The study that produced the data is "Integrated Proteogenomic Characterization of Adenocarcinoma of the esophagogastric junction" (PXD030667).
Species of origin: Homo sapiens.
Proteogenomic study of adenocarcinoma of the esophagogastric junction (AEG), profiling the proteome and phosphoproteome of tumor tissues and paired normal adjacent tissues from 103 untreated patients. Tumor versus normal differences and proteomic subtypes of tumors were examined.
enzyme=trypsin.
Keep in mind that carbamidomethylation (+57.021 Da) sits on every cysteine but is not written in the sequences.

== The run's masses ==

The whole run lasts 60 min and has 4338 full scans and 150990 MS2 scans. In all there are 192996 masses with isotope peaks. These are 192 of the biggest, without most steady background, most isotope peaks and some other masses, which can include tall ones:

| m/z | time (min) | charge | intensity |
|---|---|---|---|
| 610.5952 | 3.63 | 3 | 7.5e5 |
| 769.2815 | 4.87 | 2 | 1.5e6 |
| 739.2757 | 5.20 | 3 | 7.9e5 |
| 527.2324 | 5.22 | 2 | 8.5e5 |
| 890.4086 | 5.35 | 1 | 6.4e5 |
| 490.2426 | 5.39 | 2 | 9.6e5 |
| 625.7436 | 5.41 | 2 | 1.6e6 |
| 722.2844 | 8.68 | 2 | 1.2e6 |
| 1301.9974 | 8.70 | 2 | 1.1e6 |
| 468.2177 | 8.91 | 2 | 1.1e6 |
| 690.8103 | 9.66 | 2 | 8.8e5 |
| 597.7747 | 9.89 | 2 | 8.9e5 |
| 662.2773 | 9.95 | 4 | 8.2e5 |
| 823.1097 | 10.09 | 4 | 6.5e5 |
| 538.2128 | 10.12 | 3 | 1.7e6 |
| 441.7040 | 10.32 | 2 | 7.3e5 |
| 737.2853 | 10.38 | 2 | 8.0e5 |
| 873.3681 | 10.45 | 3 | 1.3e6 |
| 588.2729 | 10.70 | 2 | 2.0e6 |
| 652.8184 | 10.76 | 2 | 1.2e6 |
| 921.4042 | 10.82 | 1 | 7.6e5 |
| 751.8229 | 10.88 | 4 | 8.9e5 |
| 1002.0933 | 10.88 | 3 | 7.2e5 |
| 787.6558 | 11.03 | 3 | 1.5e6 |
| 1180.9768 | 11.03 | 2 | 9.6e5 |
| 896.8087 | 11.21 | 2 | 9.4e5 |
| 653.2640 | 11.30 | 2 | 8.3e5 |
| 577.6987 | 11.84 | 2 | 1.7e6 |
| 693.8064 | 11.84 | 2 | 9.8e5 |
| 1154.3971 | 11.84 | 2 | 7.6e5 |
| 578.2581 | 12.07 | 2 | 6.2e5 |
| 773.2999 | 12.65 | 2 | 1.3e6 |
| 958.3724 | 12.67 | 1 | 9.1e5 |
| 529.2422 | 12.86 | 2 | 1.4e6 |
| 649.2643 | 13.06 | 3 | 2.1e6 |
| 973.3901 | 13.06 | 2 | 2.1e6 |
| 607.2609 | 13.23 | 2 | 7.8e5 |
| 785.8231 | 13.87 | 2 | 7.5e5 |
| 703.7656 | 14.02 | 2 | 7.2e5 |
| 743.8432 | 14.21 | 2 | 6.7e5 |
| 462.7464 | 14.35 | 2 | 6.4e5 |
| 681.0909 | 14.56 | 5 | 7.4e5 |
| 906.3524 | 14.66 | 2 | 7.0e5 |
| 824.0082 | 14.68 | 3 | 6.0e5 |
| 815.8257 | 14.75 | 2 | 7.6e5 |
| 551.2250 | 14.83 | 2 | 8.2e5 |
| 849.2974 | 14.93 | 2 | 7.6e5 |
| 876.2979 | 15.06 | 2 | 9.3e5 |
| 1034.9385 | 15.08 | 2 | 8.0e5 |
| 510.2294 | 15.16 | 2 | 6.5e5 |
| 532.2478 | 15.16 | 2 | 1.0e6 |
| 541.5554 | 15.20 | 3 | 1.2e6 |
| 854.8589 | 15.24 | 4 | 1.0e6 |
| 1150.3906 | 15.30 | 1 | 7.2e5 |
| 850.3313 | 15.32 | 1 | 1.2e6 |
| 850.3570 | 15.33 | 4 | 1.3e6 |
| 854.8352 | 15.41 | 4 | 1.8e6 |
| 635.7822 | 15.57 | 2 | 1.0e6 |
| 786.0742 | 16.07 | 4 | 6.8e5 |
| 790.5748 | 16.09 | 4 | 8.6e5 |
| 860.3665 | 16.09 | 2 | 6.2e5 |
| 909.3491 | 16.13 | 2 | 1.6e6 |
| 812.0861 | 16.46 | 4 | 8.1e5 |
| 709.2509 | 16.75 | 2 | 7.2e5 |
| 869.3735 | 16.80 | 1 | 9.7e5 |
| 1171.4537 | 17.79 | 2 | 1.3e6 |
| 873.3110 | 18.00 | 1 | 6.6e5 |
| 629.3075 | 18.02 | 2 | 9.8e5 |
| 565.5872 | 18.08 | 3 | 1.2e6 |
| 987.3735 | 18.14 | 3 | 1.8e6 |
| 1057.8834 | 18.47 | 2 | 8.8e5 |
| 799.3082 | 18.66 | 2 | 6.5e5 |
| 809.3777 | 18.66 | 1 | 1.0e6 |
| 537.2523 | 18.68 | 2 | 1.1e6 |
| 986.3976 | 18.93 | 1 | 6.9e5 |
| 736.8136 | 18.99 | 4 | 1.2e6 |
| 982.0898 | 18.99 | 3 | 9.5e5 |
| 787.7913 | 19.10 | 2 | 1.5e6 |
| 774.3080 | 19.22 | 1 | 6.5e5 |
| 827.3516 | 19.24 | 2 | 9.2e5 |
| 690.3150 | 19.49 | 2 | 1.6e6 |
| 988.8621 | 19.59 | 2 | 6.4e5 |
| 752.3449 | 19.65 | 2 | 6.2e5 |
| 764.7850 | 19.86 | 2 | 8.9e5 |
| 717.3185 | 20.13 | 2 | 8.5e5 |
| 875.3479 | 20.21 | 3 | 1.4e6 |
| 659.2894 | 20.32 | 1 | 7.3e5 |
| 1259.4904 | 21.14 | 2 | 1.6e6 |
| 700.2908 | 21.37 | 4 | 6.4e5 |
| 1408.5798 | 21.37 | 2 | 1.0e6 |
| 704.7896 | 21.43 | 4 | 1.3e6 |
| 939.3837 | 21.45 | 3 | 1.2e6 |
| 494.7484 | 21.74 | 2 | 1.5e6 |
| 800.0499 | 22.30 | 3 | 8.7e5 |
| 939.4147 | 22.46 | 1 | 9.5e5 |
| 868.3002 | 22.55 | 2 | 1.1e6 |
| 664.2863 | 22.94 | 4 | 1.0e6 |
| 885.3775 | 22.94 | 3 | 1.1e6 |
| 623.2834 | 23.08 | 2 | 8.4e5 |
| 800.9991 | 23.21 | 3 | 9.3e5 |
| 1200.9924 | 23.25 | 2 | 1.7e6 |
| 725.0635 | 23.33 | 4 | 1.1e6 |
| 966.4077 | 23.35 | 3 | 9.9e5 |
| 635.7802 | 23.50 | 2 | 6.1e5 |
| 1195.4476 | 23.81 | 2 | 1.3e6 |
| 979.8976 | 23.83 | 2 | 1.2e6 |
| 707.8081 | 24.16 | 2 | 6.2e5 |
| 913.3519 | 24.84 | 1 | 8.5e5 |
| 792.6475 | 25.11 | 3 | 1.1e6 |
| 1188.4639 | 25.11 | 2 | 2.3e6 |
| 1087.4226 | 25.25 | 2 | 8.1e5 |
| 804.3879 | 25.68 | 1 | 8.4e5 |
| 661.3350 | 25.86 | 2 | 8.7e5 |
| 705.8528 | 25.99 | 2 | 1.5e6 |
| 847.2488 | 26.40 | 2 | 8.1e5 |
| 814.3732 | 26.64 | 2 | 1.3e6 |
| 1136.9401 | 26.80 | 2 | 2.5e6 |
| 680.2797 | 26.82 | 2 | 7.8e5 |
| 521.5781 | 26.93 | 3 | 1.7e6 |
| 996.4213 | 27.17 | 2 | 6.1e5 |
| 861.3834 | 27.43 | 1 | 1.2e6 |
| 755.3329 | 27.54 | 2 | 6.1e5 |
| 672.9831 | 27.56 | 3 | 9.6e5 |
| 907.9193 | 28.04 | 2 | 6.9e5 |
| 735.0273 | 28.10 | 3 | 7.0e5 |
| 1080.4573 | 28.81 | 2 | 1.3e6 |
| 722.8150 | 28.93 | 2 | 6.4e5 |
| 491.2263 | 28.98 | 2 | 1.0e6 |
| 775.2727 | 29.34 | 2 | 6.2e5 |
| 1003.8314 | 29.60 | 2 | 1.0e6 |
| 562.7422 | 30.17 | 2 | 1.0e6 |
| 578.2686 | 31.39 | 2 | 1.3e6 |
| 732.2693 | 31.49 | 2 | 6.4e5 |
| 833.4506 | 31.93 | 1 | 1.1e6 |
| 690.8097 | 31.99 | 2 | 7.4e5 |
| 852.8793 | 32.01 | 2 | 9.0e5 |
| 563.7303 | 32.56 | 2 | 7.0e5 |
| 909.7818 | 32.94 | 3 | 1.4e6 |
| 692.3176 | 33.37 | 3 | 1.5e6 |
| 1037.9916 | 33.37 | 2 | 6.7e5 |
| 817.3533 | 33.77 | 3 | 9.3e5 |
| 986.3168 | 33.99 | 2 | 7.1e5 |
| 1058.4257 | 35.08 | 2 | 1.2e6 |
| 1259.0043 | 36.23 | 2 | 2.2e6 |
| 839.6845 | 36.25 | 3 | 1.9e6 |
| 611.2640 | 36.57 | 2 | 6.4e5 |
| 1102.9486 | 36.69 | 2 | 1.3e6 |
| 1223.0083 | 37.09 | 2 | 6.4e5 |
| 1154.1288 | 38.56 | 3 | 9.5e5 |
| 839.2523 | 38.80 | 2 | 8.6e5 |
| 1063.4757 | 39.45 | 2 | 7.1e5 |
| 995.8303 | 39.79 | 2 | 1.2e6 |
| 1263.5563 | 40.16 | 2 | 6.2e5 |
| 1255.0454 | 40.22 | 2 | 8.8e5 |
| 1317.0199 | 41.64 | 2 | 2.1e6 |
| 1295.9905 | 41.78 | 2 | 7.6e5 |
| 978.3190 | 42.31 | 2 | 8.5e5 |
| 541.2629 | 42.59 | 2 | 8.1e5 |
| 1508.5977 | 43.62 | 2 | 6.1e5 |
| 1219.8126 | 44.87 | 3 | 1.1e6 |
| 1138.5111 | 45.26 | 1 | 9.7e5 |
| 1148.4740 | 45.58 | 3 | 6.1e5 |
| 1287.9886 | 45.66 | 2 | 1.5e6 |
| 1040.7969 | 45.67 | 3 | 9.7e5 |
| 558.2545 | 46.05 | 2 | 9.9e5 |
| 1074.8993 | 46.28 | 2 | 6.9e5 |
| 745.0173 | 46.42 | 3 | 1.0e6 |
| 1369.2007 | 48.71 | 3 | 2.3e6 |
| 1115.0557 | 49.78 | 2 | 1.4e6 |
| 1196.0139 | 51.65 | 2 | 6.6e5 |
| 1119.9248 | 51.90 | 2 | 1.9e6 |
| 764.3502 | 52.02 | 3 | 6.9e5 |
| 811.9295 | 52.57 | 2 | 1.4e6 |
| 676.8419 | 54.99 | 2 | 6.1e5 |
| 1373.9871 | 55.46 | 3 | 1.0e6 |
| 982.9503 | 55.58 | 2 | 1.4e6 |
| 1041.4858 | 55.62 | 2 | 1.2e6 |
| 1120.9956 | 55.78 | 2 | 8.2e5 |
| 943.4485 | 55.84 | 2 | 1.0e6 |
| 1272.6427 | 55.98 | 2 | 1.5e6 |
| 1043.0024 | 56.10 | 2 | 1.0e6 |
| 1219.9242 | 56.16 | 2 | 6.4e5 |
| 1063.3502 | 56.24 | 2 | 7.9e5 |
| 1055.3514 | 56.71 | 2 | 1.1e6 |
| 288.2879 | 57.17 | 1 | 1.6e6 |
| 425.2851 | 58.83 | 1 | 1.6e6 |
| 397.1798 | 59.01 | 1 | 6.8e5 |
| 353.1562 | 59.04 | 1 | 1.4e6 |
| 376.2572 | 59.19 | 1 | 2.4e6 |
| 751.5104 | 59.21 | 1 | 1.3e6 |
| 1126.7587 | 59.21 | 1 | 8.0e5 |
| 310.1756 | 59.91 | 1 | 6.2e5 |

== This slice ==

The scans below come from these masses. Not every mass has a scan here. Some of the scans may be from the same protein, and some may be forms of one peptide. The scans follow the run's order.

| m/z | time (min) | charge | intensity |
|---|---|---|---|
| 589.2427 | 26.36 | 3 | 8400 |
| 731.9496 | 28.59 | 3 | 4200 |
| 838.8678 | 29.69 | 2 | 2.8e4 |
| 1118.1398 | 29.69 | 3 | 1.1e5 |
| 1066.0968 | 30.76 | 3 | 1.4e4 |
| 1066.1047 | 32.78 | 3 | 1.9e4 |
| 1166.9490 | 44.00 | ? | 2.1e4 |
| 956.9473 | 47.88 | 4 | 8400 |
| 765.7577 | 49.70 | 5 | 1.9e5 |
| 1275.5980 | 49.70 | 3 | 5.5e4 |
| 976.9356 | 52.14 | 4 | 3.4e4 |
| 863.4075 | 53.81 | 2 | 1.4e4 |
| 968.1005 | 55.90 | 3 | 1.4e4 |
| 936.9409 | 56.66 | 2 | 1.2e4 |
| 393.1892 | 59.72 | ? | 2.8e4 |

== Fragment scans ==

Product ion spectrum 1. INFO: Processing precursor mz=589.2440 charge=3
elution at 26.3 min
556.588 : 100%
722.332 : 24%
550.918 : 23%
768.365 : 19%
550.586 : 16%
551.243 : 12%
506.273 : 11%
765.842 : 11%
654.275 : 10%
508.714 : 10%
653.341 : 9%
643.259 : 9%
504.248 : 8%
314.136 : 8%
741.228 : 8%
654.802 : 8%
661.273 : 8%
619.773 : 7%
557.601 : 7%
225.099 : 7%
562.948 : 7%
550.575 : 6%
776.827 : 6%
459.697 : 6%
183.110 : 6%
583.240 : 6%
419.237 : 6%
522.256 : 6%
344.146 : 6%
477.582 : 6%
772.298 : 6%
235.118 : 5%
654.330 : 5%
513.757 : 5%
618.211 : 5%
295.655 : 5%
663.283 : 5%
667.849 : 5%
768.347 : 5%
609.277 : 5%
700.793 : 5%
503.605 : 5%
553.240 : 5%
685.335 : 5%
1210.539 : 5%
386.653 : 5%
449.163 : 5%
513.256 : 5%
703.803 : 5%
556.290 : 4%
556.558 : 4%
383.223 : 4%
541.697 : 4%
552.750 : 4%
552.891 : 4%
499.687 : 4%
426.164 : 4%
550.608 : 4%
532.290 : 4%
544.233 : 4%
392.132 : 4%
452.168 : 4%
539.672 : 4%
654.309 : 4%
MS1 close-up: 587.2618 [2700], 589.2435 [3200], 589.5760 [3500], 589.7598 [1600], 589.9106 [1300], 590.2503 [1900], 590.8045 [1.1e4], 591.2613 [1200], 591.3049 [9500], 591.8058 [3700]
Possible identities:
- HSHPS(ph)DEKDFSFPR [0.95]
From: Anion exchange protein 2 (SLC4A2, P04920)
Marked peaks:
b2 225.099
int(HP) 235.118
b3-H2O 344.146
b7-H3PO4++ 386.653
y3 419.237
b8++ 499.687
y8-H2O++ 504.248
y4 506.273
y8++ 513.256
y8++ isotope 513.757
parent-H3PO4+++ 556.588
parent-H2O+++ 583.240
b6-H3PO4 643.259
y5 653.341
y10++ 654.275
y12-H3PO4++ 722.332
b6 741.228
y13-H3PO4++ 765.842
y6 768.365
b7-H3PO4 772.298

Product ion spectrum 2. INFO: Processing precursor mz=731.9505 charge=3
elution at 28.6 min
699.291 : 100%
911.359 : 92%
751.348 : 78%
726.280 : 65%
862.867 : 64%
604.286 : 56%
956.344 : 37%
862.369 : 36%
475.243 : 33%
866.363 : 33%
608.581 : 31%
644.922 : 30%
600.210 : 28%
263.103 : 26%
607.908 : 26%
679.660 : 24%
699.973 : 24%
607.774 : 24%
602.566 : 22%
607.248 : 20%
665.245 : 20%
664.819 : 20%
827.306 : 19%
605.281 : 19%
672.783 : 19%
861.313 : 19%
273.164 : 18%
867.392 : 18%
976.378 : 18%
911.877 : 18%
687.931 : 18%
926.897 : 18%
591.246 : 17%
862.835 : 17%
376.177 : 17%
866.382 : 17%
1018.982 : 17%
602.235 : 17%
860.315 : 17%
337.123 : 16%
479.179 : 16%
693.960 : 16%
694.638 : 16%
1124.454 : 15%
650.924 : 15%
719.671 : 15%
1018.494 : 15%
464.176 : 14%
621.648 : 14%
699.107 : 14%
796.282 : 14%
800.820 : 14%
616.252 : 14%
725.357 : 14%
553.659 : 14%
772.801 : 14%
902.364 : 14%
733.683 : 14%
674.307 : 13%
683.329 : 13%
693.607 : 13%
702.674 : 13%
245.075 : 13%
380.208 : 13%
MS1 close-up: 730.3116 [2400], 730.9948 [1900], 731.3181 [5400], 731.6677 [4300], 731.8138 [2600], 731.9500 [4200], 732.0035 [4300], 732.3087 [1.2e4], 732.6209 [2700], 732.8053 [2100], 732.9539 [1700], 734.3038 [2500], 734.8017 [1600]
Possible identities:
- GGEEPGRS(ph)YGEEDFEYHR [0.98]
From: Anion exchange protein 2 (SLC4A2, P04920)
Marked peaks:
int(ED) 245.075
int(DF) 263.103
y5++ 376.177
y3 475.243
int(YGEE) 479.179
y9++ 591.246
b11++ 600.210
y4 604.286
y15+++ 650.924
y10++ 672.783
parent-H3PO4+++ 699.291
parent-NH3+++ 726.280
y5 751.348
b15++ 860.315
y14-H3PO4++ 862.369
y13++ 862.835
y14-H3PO4++ isotope 862.867
y6 866.382
y6 isotope 867.392
y14-H2O++ 902.364
y14++ 911.359
y15-H3PO4++ 926.897
y8 1124.454

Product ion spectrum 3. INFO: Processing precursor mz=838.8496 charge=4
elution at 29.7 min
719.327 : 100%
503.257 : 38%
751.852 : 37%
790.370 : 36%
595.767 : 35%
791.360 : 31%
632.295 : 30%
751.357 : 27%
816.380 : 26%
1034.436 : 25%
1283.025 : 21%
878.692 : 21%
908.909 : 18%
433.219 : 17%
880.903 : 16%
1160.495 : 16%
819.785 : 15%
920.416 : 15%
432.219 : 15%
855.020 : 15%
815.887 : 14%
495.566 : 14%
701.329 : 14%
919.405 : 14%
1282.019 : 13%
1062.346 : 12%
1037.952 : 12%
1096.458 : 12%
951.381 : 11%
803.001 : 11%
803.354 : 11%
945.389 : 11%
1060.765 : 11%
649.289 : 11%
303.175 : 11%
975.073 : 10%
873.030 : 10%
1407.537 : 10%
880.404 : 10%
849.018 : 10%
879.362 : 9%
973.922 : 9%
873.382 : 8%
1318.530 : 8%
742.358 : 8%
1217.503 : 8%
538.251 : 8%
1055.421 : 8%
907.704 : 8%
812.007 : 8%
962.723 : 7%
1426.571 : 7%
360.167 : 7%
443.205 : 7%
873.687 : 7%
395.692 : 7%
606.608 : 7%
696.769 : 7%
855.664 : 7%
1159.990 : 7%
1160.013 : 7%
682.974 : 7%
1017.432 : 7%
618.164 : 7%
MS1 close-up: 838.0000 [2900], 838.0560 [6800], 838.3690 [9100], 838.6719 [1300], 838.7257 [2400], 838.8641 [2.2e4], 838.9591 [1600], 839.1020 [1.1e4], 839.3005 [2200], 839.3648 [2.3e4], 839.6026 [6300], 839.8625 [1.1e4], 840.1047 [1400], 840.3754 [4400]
Possible identities:
- RRPGAS(ph)PTGETPTIEEGEEDEDEASEAEGAR [0.60]
- RRPGASPTGET(ph)PTIEEGEEDEDEASEAEGAR [0.30]
- RRPGASPT(ph)GETPTIEEGEEDEDEASEAEGAR [0.05]
From: Anion exchange protein 2 (SLC4A2, P04920)
Marked peaks for the first candidate:
y3 303.175
y7++ 360.167
y8++ 395.692
y4 432.219
b8-H2O++ 443.205
y5 503.257
b11++ 595.767
y6 632.295
b18+++ 649.289
y7-H2O 701.329
y7 719.327
b14-H2O++ 742.358
b14++ 751.357
y8 790.370
b22+++ 812.007
b15++ 815.887
b23+++ 855.020
b24+++ 878.692
b16++ 880.404
b16++ isotope 880.903
b25+++ 907.704
b17++ 908.909
y9 919.405
y9 isotope 920.416
y10 1034.436
b19++ 1037.952
b21++ 1159.990
b21++ isotope 1160.495
b22++ 1217.503
b23++ 1282.019
y13 1407.537

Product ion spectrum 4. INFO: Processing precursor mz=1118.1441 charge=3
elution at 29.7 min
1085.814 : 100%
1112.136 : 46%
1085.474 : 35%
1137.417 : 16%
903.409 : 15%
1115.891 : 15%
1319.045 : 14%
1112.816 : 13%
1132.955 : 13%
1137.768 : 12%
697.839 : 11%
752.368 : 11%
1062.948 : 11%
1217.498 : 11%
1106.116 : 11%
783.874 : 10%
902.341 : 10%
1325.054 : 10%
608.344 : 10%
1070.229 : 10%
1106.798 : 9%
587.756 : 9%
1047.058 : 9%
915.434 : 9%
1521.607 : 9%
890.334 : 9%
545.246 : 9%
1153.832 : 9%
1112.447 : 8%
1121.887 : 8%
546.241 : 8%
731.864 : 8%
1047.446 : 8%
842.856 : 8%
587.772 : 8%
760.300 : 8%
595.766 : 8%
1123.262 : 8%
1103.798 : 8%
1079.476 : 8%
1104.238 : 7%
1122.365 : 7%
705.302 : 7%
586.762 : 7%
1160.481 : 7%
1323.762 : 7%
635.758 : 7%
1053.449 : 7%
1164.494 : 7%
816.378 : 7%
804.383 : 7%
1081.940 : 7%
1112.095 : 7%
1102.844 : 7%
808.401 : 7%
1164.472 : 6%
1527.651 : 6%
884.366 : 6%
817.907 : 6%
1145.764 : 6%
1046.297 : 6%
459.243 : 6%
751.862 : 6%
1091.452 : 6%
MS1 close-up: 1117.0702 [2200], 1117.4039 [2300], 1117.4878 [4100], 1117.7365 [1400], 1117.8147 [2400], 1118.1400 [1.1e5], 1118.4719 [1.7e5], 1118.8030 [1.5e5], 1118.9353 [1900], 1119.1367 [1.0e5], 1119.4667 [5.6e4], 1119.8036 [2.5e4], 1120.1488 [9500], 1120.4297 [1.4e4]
Possible identities:
- RRPGAS(ph)PTGETPTIEEGEEDEDEASEAEGAR [0.50]
- RRPGASPTGET(ph)PTIEEGEEDEDEASEAEGAR [0.05]
From: Anion exchange protein 2 (SLC4A2, P04920), if the peptide is right
Marked peaks for the first candidate:
b10++ 545.246
b11-H2O++ 586.762
b11++ 595.766
b8 903.409
y20++ 1081.940
parent-H3PO4+++ 1085.474
parent-H3PO4+++ isotope 1085.814
parent-H2O+++ 1112.136
b22++ 1217.498

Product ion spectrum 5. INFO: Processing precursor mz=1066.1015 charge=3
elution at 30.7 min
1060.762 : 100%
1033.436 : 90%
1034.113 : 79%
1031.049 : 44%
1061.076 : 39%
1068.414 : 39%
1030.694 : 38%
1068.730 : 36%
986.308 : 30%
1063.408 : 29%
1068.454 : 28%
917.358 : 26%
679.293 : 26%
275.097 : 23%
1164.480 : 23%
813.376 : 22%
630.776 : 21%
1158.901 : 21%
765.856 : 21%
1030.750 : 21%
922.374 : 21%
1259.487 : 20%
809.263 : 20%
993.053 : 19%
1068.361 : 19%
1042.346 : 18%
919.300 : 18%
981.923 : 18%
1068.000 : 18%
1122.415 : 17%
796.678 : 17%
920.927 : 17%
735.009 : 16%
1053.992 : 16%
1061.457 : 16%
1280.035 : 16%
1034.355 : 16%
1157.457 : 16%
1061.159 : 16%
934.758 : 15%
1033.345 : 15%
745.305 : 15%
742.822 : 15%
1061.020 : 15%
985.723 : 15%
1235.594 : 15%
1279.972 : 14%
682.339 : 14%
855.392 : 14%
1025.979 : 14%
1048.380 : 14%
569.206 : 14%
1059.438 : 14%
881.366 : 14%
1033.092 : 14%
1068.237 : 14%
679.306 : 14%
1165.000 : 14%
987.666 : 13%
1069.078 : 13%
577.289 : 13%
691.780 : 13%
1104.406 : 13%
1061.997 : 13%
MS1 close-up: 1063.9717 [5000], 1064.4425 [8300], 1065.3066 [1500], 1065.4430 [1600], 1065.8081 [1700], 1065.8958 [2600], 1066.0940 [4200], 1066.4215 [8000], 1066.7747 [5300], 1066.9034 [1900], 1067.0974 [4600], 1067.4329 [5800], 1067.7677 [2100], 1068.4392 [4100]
Possible identities:
- RPGAS(ph)PTGETPTIEEGEEDEDEASEAEGAR [0.20]
- RPGASPTGET(ph)PTIEEGEEDEDEASEAEGAR [0.20]
- RPGASPTGETPTIEEGEEDEDEAS(ph)EAEGAR [0.15]
From: Anion exchange protein 2 (SLC4A2, P04920), if the peptide is right
Marked peaks for the first candidate:
y17-H2O++ 917.358
y19++ 1033.436

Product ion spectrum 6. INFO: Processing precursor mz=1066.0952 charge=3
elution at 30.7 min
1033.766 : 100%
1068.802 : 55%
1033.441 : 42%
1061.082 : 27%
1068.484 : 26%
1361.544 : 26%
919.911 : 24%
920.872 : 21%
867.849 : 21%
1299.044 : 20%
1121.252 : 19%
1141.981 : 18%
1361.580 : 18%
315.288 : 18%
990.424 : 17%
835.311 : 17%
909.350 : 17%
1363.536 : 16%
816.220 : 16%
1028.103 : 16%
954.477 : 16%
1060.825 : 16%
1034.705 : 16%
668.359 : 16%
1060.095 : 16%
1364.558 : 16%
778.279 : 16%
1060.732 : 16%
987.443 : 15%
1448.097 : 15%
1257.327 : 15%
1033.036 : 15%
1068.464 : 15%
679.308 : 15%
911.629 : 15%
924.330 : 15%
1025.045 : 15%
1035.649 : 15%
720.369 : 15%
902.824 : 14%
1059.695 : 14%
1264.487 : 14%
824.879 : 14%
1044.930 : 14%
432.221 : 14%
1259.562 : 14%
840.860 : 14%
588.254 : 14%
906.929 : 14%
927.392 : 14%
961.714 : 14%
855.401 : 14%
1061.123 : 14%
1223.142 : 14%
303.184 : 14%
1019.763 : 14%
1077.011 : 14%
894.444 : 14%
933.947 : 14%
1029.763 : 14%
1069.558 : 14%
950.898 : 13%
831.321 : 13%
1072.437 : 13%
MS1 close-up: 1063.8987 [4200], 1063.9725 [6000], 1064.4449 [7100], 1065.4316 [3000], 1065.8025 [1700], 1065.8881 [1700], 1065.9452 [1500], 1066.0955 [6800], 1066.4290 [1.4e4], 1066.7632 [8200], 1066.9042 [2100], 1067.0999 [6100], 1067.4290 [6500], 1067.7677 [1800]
Possible identities:
- RPGASPTGETPTIEEGEEDEDEAS(ph)EAEGAR [0.50]
From: Anion exchange protein 2 (SLC4A2, P04920), if the peptide is right
Marked peaks:
y4 432.221
b17++ 855.401
b18++ 919.911
b10 954.477
parent-H3PO4+++ 1033.441
parent-H2O+++ 1060.095
y25++ 1364.558

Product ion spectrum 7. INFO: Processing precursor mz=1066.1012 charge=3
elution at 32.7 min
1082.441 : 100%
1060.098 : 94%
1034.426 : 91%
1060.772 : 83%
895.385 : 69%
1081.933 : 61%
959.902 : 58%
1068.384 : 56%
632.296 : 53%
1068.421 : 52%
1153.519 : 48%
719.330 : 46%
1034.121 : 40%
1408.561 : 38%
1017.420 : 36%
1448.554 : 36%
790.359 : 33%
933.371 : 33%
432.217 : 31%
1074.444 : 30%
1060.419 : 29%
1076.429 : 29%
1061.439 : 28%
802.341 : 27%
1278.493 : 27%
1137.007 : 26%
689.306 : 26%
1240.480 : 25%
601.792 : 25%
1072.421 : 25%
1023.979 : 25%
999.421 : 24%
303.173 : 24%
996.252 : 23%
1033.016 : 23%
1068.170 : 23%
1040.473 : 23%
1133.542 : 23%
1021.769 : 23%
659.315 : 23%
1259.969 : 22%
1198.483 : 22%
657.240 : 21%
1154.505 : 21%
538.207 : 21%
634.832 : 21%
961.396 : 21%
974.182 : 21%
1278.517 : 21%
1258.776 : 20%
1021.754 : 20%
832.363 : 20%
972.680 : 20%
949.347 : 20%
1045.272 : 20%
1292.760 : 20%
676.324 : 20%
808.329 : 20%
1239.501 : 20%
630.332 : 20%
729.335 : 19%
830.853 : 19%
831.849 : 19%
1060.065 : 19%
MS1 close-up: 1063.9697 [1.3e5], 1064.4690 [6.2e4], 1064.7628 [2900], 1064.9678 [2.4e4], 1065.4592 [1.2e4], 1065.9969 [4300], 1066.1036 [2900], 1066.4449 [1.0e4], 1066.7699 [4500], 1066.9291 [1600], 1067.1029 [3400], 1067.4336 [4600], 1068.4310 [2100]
Possible identities:
- RPGAS(ph)PTGETPTIEEGEEDEDEASEAEGAR [0.65]
- RPGASPTGET(ph)PTIEEGEEDEDEASEAEGAR [0.15]
- RPGASPT(ph)GETPTIEEGEEDEDEASEAEGAR [0.10]
From: Anion exchange protein 2 (SLC4A2, P04920)
Marked peaks for the first candidate:
y3 303.173
y4 432.217
y6 632.296
y7 719.330
y8 790.359
b15++ 802.341
b16++ 830.853
b17++ 895.385
b9 933.371
b18++ 959.902
b19++ 1017.420
b10 1034.426
parent-H2O+++ 1060.098
parent-NH3+++ 1060.419
b20++ 1081.933
b20++ isotope 1082.441
b23++ 1239.501
y12 1278.517

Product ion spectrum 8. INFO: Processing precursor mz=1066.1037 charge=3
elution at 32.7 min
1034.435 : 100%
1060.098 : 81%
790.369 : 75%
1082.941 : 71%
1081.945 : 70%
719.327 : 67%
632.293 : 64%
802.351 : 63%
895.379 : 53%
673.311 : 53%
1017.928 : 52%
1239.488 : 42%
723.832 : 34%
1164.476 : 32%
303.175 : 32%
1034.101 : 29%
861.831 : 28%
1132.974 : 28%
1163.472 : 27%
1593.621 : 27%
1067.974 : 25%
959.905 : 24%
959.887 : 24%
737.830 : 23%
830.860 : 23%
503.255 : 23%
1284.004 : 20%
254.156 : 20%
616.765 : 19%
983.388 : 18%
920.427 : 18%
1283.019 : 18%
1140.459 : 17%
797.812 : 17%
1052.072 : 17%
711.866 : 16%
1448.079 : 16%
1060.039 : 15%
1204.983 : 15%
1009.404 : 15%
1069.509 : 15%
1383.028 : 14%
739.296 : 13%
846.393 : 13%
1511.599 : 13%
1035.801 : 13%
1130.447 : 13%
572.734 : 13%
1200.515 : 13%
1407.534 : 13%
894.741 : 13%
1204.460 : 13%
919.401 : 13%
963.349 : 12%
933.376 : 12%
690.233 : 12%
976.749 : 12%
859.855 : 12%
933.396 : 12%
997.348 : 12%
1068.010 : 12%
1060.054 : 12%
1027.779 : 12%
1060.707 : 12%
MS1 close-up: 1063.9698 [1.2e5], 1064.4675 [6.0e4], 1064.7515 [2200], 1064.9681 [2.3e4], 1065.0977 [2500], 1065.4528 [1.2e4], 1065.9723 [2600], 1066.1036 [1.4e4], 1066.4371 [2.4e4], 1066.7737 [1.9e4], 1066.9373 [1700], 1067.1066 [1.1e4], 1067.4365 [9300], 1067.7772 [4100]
Possible identities:
- RPGAS(ph)PTGETPTIEEGEEDEDEASEAEGAR [0.80]
- RPGASPT(ph)GETPTIEEGEEDEDEASEAEGAR [0.10]
From: Anion exchange protein 2 (SLC4A2, P04920)
Marked peaks for the first candidate:
y3 303.175
y5 503.255
b12++ 616.765
y6 632.293
b13++ 673.311
y7 719.327
b14++ 737.830
y8 790.369
b15++ 802.351
b16++ 830.860
b17-H3PO4++ 846.393
y16++ 861.831
b17++ 895.379
y9 919.401
b9 933.376
b18++ 959.905
b10 1034.435
parent-H2O+++ 1060.098
b20++ 1081.945
b21-H2O++ 1130.447
y11 1163.472
y11 isotope 1164.476
b23++ 1239.488
b24++ 1283.019
b26++ 1383.028
y13 1407.534
b29++ 1511.599
y15 1593.621

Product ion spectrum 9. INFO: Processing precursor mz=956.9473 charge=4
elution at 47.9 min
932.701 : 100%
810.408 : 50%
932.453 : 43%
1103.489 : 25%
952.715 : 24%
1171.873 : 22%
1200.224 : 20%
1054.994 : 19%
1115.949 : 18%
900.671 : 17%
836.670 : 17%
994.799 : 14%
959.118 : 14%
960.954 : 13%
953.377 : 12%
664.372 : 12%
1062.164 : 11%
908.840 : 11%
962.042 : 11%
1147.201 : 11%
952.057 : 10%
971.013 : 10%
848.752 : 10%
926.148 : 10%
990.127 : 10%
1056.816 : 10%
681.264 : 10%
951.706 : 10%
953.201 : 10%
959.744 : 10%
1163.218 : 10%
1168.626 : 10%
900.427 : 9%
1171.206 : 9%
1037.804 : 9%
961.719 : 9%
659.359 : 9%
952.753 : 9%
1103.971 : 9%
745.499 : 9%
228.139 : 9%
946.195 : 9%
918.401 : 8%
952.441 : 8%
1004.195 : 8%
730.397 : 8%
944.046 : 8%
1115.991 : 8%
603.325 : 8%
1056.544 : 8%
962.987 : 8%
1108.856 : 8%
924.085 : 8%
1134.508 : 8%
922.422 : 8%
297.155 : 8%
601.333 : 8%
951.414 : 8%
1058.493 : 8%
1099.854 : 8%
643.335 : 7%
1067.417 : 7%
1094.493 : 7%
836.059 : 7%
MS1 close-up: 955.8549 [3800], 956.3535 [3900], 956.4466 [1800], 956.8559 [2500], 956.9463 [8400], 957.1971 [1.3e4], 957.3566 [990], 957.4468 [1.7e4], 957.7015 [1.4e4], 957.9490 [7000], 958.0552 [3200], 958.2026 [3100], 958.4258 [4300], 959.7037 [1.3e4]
Possible identities:
- NISAGSLGS(ph)LLGHHHGQGAESDPHVTEPLMGGVPETR [0.20]
- NISAGSLGSLLGHHHGQGAES(ph)DPHVTEPLMGGVPETR [0.15]
- NIS(ph)AGSLGSLLGHHHGQGAESDPHVTEPLMGGVPETR [0.15]
- NISAGS(ph)LGSLLGHHHGQGAESDPHVTEPLMGGVPETR [0.10]
From: Anion exchange protein 2 (SLC4A2, P04920), if the peptide is right
Marked peaks for the first candidate:
b2 228.139
b3-H2O 297.155
y5 601.333
b7 643.335
y15++ 810.408
parent-H3PO4++++ 932.453
parent-H3PO4++++ isotope 932.701
parent-H2O++++ 952.441
y10 1056.544
b22-H2O++ 1094.493
b22++ 1103.489
y33+++ 1147.201

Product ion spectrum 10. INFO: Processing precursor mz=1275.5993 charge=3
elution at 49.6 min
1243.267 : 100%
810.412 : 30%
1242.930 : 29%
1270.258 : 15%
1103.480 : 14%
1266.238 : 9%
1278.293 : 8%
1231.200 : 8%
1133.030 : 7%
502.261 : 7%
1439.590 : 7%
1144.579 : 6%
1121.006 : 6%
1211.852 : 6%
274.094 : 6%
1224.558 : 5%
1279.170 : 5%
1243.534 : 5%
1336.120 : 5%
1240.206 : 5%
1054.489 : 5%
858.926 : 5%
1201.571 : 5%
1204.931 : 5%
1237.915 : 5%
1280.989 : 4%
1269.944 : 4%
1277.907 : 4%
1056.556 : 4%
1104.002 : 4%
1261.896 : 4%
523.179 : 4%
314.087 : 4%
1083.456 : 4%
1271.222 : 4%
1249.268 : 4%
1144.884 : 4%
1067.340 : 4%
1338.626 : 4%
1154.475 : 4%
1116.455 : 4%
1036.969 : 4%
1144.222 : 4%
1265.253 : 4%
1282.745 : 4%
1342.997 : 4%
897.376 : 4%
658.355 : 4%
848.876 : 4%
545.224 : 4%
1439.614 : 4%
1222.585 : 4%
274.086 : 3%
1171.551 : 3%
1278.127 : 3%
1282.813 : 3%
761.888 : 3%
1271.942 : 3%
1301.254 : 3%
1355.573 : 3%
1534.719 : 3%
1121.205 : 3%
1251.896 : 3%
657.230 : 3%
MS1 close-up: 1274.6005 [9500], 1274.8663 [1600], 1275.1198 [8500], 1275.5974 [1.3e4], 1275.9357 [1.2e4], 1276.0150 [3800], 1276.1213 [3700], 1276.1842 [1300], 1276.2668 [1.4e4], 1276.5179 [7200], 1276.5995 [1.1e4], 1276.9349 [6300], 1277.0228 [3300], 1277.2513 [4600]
Possible identities:
- NISAGS(ph)LGSLLGHHHGQGAESDPHVTEPLMGGVPETR [0.20]
- NIS(ph)AGSLGSLLGHHHGQGAESDPHVTEPLMGGVPETR [0.15]
- NISAGSLGS(ph)LLGHHHGQGAESDPHVTEPLMGGVPETR [0.15]
- NISAGSLGSLLGHHHGQGAES(ph)DPHVTEPLMGGVPETR [0.10]
From: Anion exchange protein 2 (SLC4A2, P04920), if the peptide is right
Marked peaks for the first candidate:
y4 502.261
y6 658.355
y14++ 761.888
y15++ 810.412
y16-H2O++ 858.926
b21-H2O++ 1036.969
b22-H3PO4++ 1054.489
y10 1056.556
b22++ 1103.480
y21++ 1104.002
b24-H3PO4++ 1171.551
parent-H3PO4+++ 1242.930
parent-H3PO4+++ isotope 1243.267
parent-NH3+++ 1269.944
b27-H3PO4++ 1336.120

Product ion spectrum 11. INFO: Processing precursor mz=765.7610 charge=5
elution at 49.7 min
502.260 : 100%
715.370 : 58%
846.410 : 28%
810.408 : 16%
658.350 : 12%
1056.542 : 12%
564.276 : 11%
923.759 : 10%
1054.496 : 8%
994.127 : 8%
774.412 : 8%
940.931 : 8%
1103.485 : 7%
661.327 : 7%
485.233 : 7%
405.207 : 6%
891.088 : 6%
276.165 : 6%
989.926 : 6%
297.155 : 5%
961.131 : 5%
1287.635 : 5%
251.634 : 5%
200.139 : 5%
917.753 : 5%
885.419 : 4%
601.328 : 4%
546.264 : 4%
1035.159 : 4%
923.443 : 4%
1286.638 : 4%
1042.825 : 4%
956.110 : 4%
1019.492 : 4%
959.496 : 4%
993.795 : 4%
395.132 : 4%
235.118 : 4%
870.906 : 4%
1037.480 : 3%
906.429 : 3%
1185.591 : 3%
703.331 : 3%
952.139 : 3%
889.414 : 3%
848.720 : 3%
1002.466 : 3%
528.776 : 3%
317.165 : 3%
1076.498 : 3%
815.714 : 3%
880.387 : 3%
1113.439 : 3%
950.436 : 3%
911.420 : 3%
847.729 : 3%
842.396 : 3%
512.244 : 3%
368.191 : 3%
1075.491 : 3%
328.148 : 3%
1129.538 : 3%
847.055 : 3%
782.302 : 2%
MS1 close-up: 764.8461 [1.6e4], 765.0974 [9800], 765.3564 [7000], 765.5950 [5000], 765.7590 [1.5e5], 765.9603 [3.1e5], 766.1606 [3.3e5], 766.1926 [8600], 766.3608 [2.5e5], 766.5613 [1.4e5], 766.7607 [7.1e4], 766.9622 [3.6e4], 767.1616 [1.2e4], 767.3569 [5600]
Possible identities:
- NIS(ph)AGSLGSLLGHHHGQGAESDPHVTEPLMGGVPETR [0.80]
- NISAGSLGS(ph)LLGHHHGQGAESDPHVTEPLMGGVPETR [0.05]
- NISAGS(ph)LGSLLGHHHGQGAESDPHVTEPLMGGVPETR [0.05]
From: Anion exchange protein 2 (SLC4A2, P04920)
Marked peaks for the first candidate:
a2 200.139
int(PH) 235.118
y4++ 251.634
y2 276.165
b3-H3PO4 297.155
int(TEP) 328.148
b4-H3PO4 368.191
b3 395.132
y3 405.207
y4-NH3 485.233
y4 502.260
b6-H3PO4 512.244
y10++ 528.776
int(PHVTE) 564.276
y5 601.328
y6 658.350
int(PHVTEP) 661.327
y7 715.370
y15++ 810.408
y8 846.410
b25+++ 847.055
y26+++ 911.420
b27+++ 923.759
b28+++ 956.110
y9 959.496
b29+++ 993.795
b29+++ isotope 994.127
b20++ 1002.466
b30+++ 1037.480
b22-H3PO4++ 1054.496
y10 1056.542
b32+++ 1075.491
b11-NH3 1076.498
b22++ 1103.485
y11 1185.591
y12 1286.638
y12 isotope 1287.635

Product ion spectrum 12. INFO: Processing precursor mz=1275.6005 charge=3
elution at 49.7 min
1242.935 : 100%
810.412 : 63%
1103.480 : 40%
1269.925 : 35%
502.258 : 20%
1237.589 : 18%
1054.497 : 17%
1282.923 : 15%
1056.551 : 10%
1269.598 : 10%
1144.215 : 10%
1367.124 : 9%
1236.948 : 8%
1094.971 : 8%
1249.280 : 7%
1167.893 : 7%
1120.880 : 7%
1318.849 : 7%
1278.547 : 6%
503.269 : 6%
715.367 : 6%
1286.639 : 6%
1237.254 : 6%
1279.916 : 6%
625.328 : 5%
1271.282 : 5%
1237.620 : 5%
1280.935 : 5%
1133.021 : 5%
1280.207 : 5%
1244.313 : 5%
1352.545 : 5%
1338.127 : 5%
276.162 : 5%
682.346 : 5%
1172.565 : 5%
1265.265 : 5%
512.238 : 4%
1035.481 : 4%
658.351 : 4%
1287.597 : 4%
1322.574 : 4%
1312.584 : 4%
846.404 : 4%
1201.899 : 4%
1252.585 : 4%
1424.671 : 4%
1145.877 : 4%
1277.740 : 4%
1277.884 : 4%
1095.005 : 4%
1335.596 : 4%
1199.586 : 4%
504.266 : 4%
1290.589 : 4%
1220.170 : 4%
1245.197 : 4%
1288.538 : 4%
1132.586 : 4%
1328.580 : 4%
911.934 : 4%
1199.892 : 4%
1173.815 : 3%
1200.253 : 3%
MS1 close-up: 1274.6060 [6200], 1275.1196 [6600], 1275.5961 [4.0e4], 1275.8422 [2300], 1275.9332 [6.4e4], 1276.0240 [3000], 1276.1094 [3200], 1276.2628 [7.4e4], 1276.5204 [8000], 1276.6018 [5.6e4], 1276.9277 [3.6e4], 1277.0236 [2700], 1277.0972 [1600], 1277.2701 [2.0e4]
Possible identities:
- NISAGS(ph)LGSLLGHHHGQGAESDPHVTEPLMGGVPETR [0.40]
- NIS(ph)AGSLGSLLGHHHGQGAESDPHVTEPLMGGVPETR [0.30]
- NISAGSLGS(ph)LLGHHHGQGAESDPHVTEPLMGGVPETR [0.15]
From: Anion exchange protein 2 (SLC4A2, P04920)
Marked peaks for the first candidate:
y2 276.162
y4 502.258
b6-H3PO4 512.238
b7-H3PO4 625.328
y6 658.351
b8-H3PO4 682.346
y7 715.367
y15++ 810.412
y8 846.404
b22-H3PO4++ 1054.497
y10 1056.551
b22-NH3++ 1094.971
y21-H2O++ 1095.005
b22++ 1103.480
y35+++ 1199.892
y36+++ 1237.589
parent-H3PO4+++ 1242.935
y24++ 1269.598
parent-NH3+++ 1269.925
y12 1286.639
b13 1287.597
y25++ 1338.127
b14 1424.671

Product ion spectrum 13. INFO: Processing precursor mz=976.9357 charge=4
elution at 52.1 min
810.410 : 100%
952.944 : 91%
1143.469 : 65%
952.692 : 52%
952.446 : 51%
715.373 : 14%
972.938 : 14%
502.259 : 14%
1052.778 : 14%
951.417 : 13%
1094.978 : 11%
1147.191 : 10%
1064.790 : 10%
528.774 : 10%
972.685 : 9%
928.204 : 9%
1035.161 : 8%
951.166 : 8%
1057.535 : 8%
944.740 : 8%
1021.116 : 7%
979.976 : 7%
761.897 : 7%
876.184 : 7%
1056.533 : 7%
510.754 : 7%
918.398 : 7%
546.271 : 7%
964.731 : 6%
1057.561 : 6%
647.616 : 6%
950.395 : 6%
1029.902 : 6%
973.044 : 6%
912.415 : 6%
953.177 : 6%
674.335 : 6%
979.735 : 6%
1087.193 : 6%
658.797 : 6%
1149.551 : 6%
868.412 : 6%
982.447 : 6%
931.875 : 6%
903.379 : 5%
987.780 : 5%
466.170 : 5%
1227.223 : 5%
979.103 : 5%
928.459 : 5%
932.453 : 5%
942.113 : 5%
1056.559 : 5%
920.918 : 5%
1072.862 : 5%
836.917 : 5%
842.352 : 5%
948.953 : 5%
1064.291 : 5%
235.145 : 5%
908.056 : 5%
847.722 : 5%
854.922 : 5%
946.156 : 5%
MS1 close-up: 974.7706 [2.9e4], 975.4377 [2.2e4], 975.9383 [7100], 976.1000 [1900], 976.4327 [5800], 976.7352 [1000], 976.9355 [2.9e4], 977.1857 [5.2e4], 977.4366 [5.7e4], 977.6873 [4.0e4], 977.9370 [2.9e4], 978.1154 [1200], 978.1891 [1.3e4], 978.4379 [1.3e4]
Possible identities:
- NIS(ph)AGSLGSLLGHHHGQGAES(ph)DPHVTEPLMGGVPETR [0.20]
- NISAGS(ph)LGSLLGHHHGQGAES(ph)DPHVTEPLMGGVPETR [0.10]
- NISAGSLGS(ph)LLGHHHGQGAES(ph)DPHVTEPLMGGVPETR [0.05]
- NIS(ph)AGSLGS(ph)LLGHHHGQGAESDPHVTEPLMGGVPETR [0.05]
From: Anion exchange protein 2 (SLC4A2, P04920), if the peptide is right
Marked peaks for the first candidate:
b4 466.170
y4 502.259
y10++ 528.774
y7 715.373
y14++ 761.897
y15++ 810.410
b27+++ 950.395
y17++ 951.417
parent-H3PO4++++ 952.446
parent-H3PO4++++ isotope 952.692
parent-H3PO4++++ 2nd isotope 952.944
parent-NH3++++ 972.685
parent-NH3++++ isotope 972.938
y10 1056.559
y10 isotope 1057.561
b22++ 1143.469
y33+++ 1147.191

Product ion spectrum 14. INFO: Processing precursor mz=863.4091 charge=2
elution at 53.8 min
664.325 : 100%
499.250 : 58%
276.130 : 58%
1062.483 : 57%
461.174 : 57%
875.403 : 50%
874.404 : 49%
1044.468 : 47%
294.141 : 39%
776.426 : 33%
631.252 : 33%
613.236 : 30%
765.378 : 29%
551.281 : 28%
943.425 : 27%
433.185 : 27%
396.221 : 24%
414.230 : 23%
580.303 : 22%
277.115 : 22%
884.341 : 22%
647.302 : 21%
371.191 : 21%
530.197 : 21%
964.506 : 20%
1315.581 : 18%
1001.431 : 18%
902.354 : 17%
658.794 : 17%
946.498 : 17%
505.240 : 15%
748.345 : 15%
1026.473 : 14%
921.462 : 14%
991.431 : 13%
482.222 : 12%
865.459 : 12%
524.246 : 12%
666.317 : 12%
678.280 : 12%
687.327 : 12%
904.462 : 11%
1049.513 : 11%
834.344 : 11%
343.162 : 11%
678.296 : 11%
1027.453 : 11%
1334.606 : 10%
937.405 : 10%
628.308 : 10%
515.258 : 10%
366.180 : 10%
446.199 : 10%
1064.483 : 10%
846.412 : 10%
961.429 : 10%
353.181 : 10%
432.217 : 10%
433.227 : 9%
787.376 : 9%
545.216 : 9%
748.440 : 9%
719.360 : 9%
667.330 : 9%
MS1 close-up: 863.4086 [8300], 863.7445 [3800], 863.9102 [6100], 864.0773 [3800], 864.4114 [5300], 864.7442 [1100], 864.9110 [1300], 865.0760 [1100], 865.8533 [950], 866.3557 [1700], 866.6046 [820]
Possible identities:
- ALTQPS(ph)PVSTPSSVQF [0.90]
From: Anion exchange protein 2 (SLC4A2, P04920)
Marked peaks:
y2-H2O 276.130
y2-NH3 277.115
y2 294.141
int(PSSV) 371.191
b4-H2O 396.221
b4 414.230
int(PS(ph)PV) 461.174
int(PSSVQ) 499.250
b6-H3PO4 580.303
y6-NH3 647.302
y6 664.325
b6 678.280
y7-NH3 748.345
y7 765.378
b8-H3PO4 776.426
b8 874.404
b8 isotope 875.403
b9-H2O 943.425
b9 961.429
b10-H3PO4 964.506
b10-H2O 1044.468
b10 1062.483
b13-H2O 1315.581

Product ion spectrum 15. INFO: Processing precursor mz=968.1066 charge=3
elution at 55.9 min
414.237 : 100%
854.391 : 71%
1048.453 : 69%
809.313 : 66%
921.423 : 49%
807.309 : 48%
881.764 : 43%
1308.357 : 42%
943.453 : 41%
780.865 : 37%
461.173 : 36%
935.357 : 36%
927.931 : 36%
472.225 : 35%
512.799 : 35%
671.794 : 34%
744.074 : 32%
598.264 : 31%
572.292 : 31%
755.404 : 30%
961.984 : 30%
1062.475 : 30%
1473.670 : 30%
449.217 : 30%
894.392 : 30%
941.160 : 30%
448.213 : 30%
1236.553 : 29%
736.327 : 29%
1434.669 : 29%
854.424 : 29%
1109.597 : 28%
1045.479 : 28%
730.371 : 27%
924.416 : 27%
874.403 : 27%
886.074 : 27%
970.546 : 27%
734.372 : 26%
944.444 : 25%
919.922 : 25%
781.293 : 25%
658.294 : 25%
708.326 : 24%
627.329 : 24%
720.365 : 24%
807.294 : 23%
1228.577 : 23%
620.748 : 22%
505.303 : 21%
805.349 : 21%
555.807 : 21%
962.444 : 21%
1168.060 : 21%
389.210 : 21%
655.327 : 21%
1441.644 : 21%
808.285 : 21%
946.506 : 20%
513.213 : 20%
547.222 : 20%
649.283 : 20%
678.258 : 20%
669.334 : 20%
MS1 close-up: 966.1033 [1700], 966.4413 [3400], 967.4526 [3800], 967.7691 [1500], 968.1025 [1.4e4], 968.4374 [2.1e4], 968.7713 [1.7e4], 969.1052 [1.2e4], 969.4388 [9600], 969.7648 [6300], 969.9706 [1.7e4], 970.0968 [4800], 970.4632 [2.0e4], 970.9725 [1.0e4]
Relative to scan 14, the neutral mass is about 1176.49 Da heavier. The peaks in common include scan 14's b4, b8 and b10.
Possible identities:
- ALTQPS(ph)PVSTPSSVQFFLQEDDSADR [0.60]
- ALTQPSPVST(ph)PSSVQFFLQEDDSADR [0.10]
- ALTQPSPVSTPSS(ph)VQFFLQEDDSADR [0.05]
From: Anion exchange protein 2 (SLC4A2, P04920), if the peptide is right
Marked peaks for the first candidate:
b4 414.237
y4 448.213
y10++ 598.264
y11++ 671.794
y6 678.258
y7 807.309
b8 874.403
y8 935.357
parent-NH3+++ 962.444
b10-NH3 1045.479
y9 1048.453
b10 1062.475
b12-H2O 1228.577
y22-NH3++ 1236.553

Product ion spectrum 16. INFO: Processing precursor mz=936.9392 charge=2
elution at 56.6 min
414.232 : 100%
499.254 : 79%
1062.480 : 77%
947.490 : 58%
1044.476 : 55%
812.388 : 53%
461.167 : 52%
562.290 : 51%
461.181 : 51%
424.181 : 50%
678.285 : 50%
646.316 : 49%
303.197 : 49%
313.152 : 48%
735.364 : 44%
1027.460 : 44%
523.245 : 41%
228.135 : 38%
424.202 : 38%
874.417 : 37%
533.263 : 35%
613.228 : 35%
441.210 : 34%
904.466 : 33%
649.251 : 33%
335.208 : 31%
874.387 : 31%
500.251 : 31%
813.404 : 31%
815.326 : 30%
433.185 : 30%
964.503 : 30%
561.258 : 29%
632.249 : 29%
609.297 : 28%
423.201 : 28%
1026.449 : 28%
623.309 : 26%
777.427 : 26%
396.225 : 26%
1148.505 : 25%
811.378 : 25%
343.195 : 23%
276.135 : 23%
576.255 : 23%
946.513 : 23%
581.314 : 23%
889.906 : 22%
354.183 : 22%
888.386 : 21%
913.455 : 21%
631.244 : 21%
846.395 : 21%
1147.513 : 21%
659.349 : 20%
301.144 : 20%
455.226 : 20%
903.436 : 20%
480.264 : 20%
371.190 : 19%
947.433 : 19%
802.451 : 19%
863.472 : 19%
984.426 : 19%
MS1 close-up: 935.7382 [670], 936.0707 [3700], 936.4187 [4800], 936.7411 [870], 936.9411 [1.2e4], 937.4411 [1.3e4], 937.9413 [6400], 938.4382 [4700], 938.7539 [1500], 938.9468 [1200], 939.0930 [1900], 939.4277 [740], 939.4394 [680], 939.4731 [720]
Relative to scan 14, the neutral mass is about 147.06 Da heavier. The peaks in common include scan 14's b4, b6 and b10. Moved by the same mass: scan 14's y2 to 441.210 (y3 here).
Possible identities:
- ALTQPS(ph)PVSTPSSVQFF [0.85]
From: Anion exchange protein 2 (SLC4A2, P04920)
Marked peaks:
y2 313.152
int(LTQ) 343.195
int(PSSV) 371.190
b4-H2O 396.225
b4 414.232
y3-H2O 423.201
y3-NH3 424.181
y3 441.210
y4-NH3 523.245
y5-H2O 609.297
int(PSSVQF) 646.316
int(PS(ph)PVST) 649.251
b6 678.285
b10-H3PO4 964.503
b10-H2O 1044.476
b10 1062.480

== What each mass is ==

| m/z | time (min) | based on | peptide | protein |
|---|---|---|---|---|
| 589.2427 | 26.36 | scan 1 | HSHPS(ph)DEKDFSFPR | SLC4A2 |
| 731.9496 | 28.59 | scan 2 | GGEEPGRS(ph)YGEEDFEYHR | SLC4A2 |
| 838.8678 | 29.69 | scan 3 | RRPGAS(ph)PTGETPTIEEGEEDEDEASEAEGAR (site uncertain) | SLC4A2 |
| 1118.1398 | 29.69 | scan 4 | RRPGAS(ph)PTGETPTIEEGEEDEDEASEAEGAR (uncertain) | SLC4A2, if the peptide is right |
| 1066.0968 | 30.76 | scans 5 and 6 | RPGASPTGETPTIEEGEEDEDEAS(ph)EAEGAR (uncertain) | SLC4A2, if the peptide is right |
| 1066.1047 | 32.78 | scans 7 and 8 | RPGAS(ph)PTGETPTIEEGEEDEDEASEAEGAR (site uncertain) | SLC4A2 |
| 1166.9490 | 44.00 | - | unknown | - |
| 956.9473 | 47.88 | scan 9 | NISAGSLGS(ph)LLGHHHGQGAESDPHVTEPLMGGVPETR (only a guess) | SLC4A2, if the peptide is right |
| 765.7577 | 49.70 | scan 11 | NIS(ph)AGSLGSLLGHHHGQGAESDPHVTEPLMGGVPETR (site uncertain) | SLC4A2 |
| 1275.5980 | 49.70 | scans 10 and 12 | NISAGS(ph)LGSLLGHHHGQGAESDPHVTEPLMGGVPETR (site uncertain) | SLC4A2 |
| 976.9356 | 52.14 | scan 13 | NIS(ph)AGSLGSLLGHHHGQGAES(ph)DPHVTEPLMGGVPETR (only a guess) | SLC4A2, if the peptide is right |
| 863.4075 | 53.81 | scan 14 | ALTQPS(ph)PVSTPSSVQF | SLC4A2 |
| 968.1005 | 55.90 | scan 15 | ALTQPS(ph)PVSTPSSVQFFLQEDDSADR (uncertain) | SLC4A2, if the peptide is right |
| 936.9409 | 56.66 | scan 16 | ALTQPS(ph)PVSTPSSVQFF | SLC4A2 |
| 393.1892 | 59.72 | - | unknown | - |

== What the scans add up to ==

- Scans 1, 2, 3, 7, 8, 11, 12, 14 and 16: 7 peptides of Anion exchange protein 2 (SLC4A2, P04920). These scans cover residues 58-75, 108-155 and 427-477 of its 1241 residues. Scans 4, 5, 6, 9, 10, 13 and 15 may belong here too.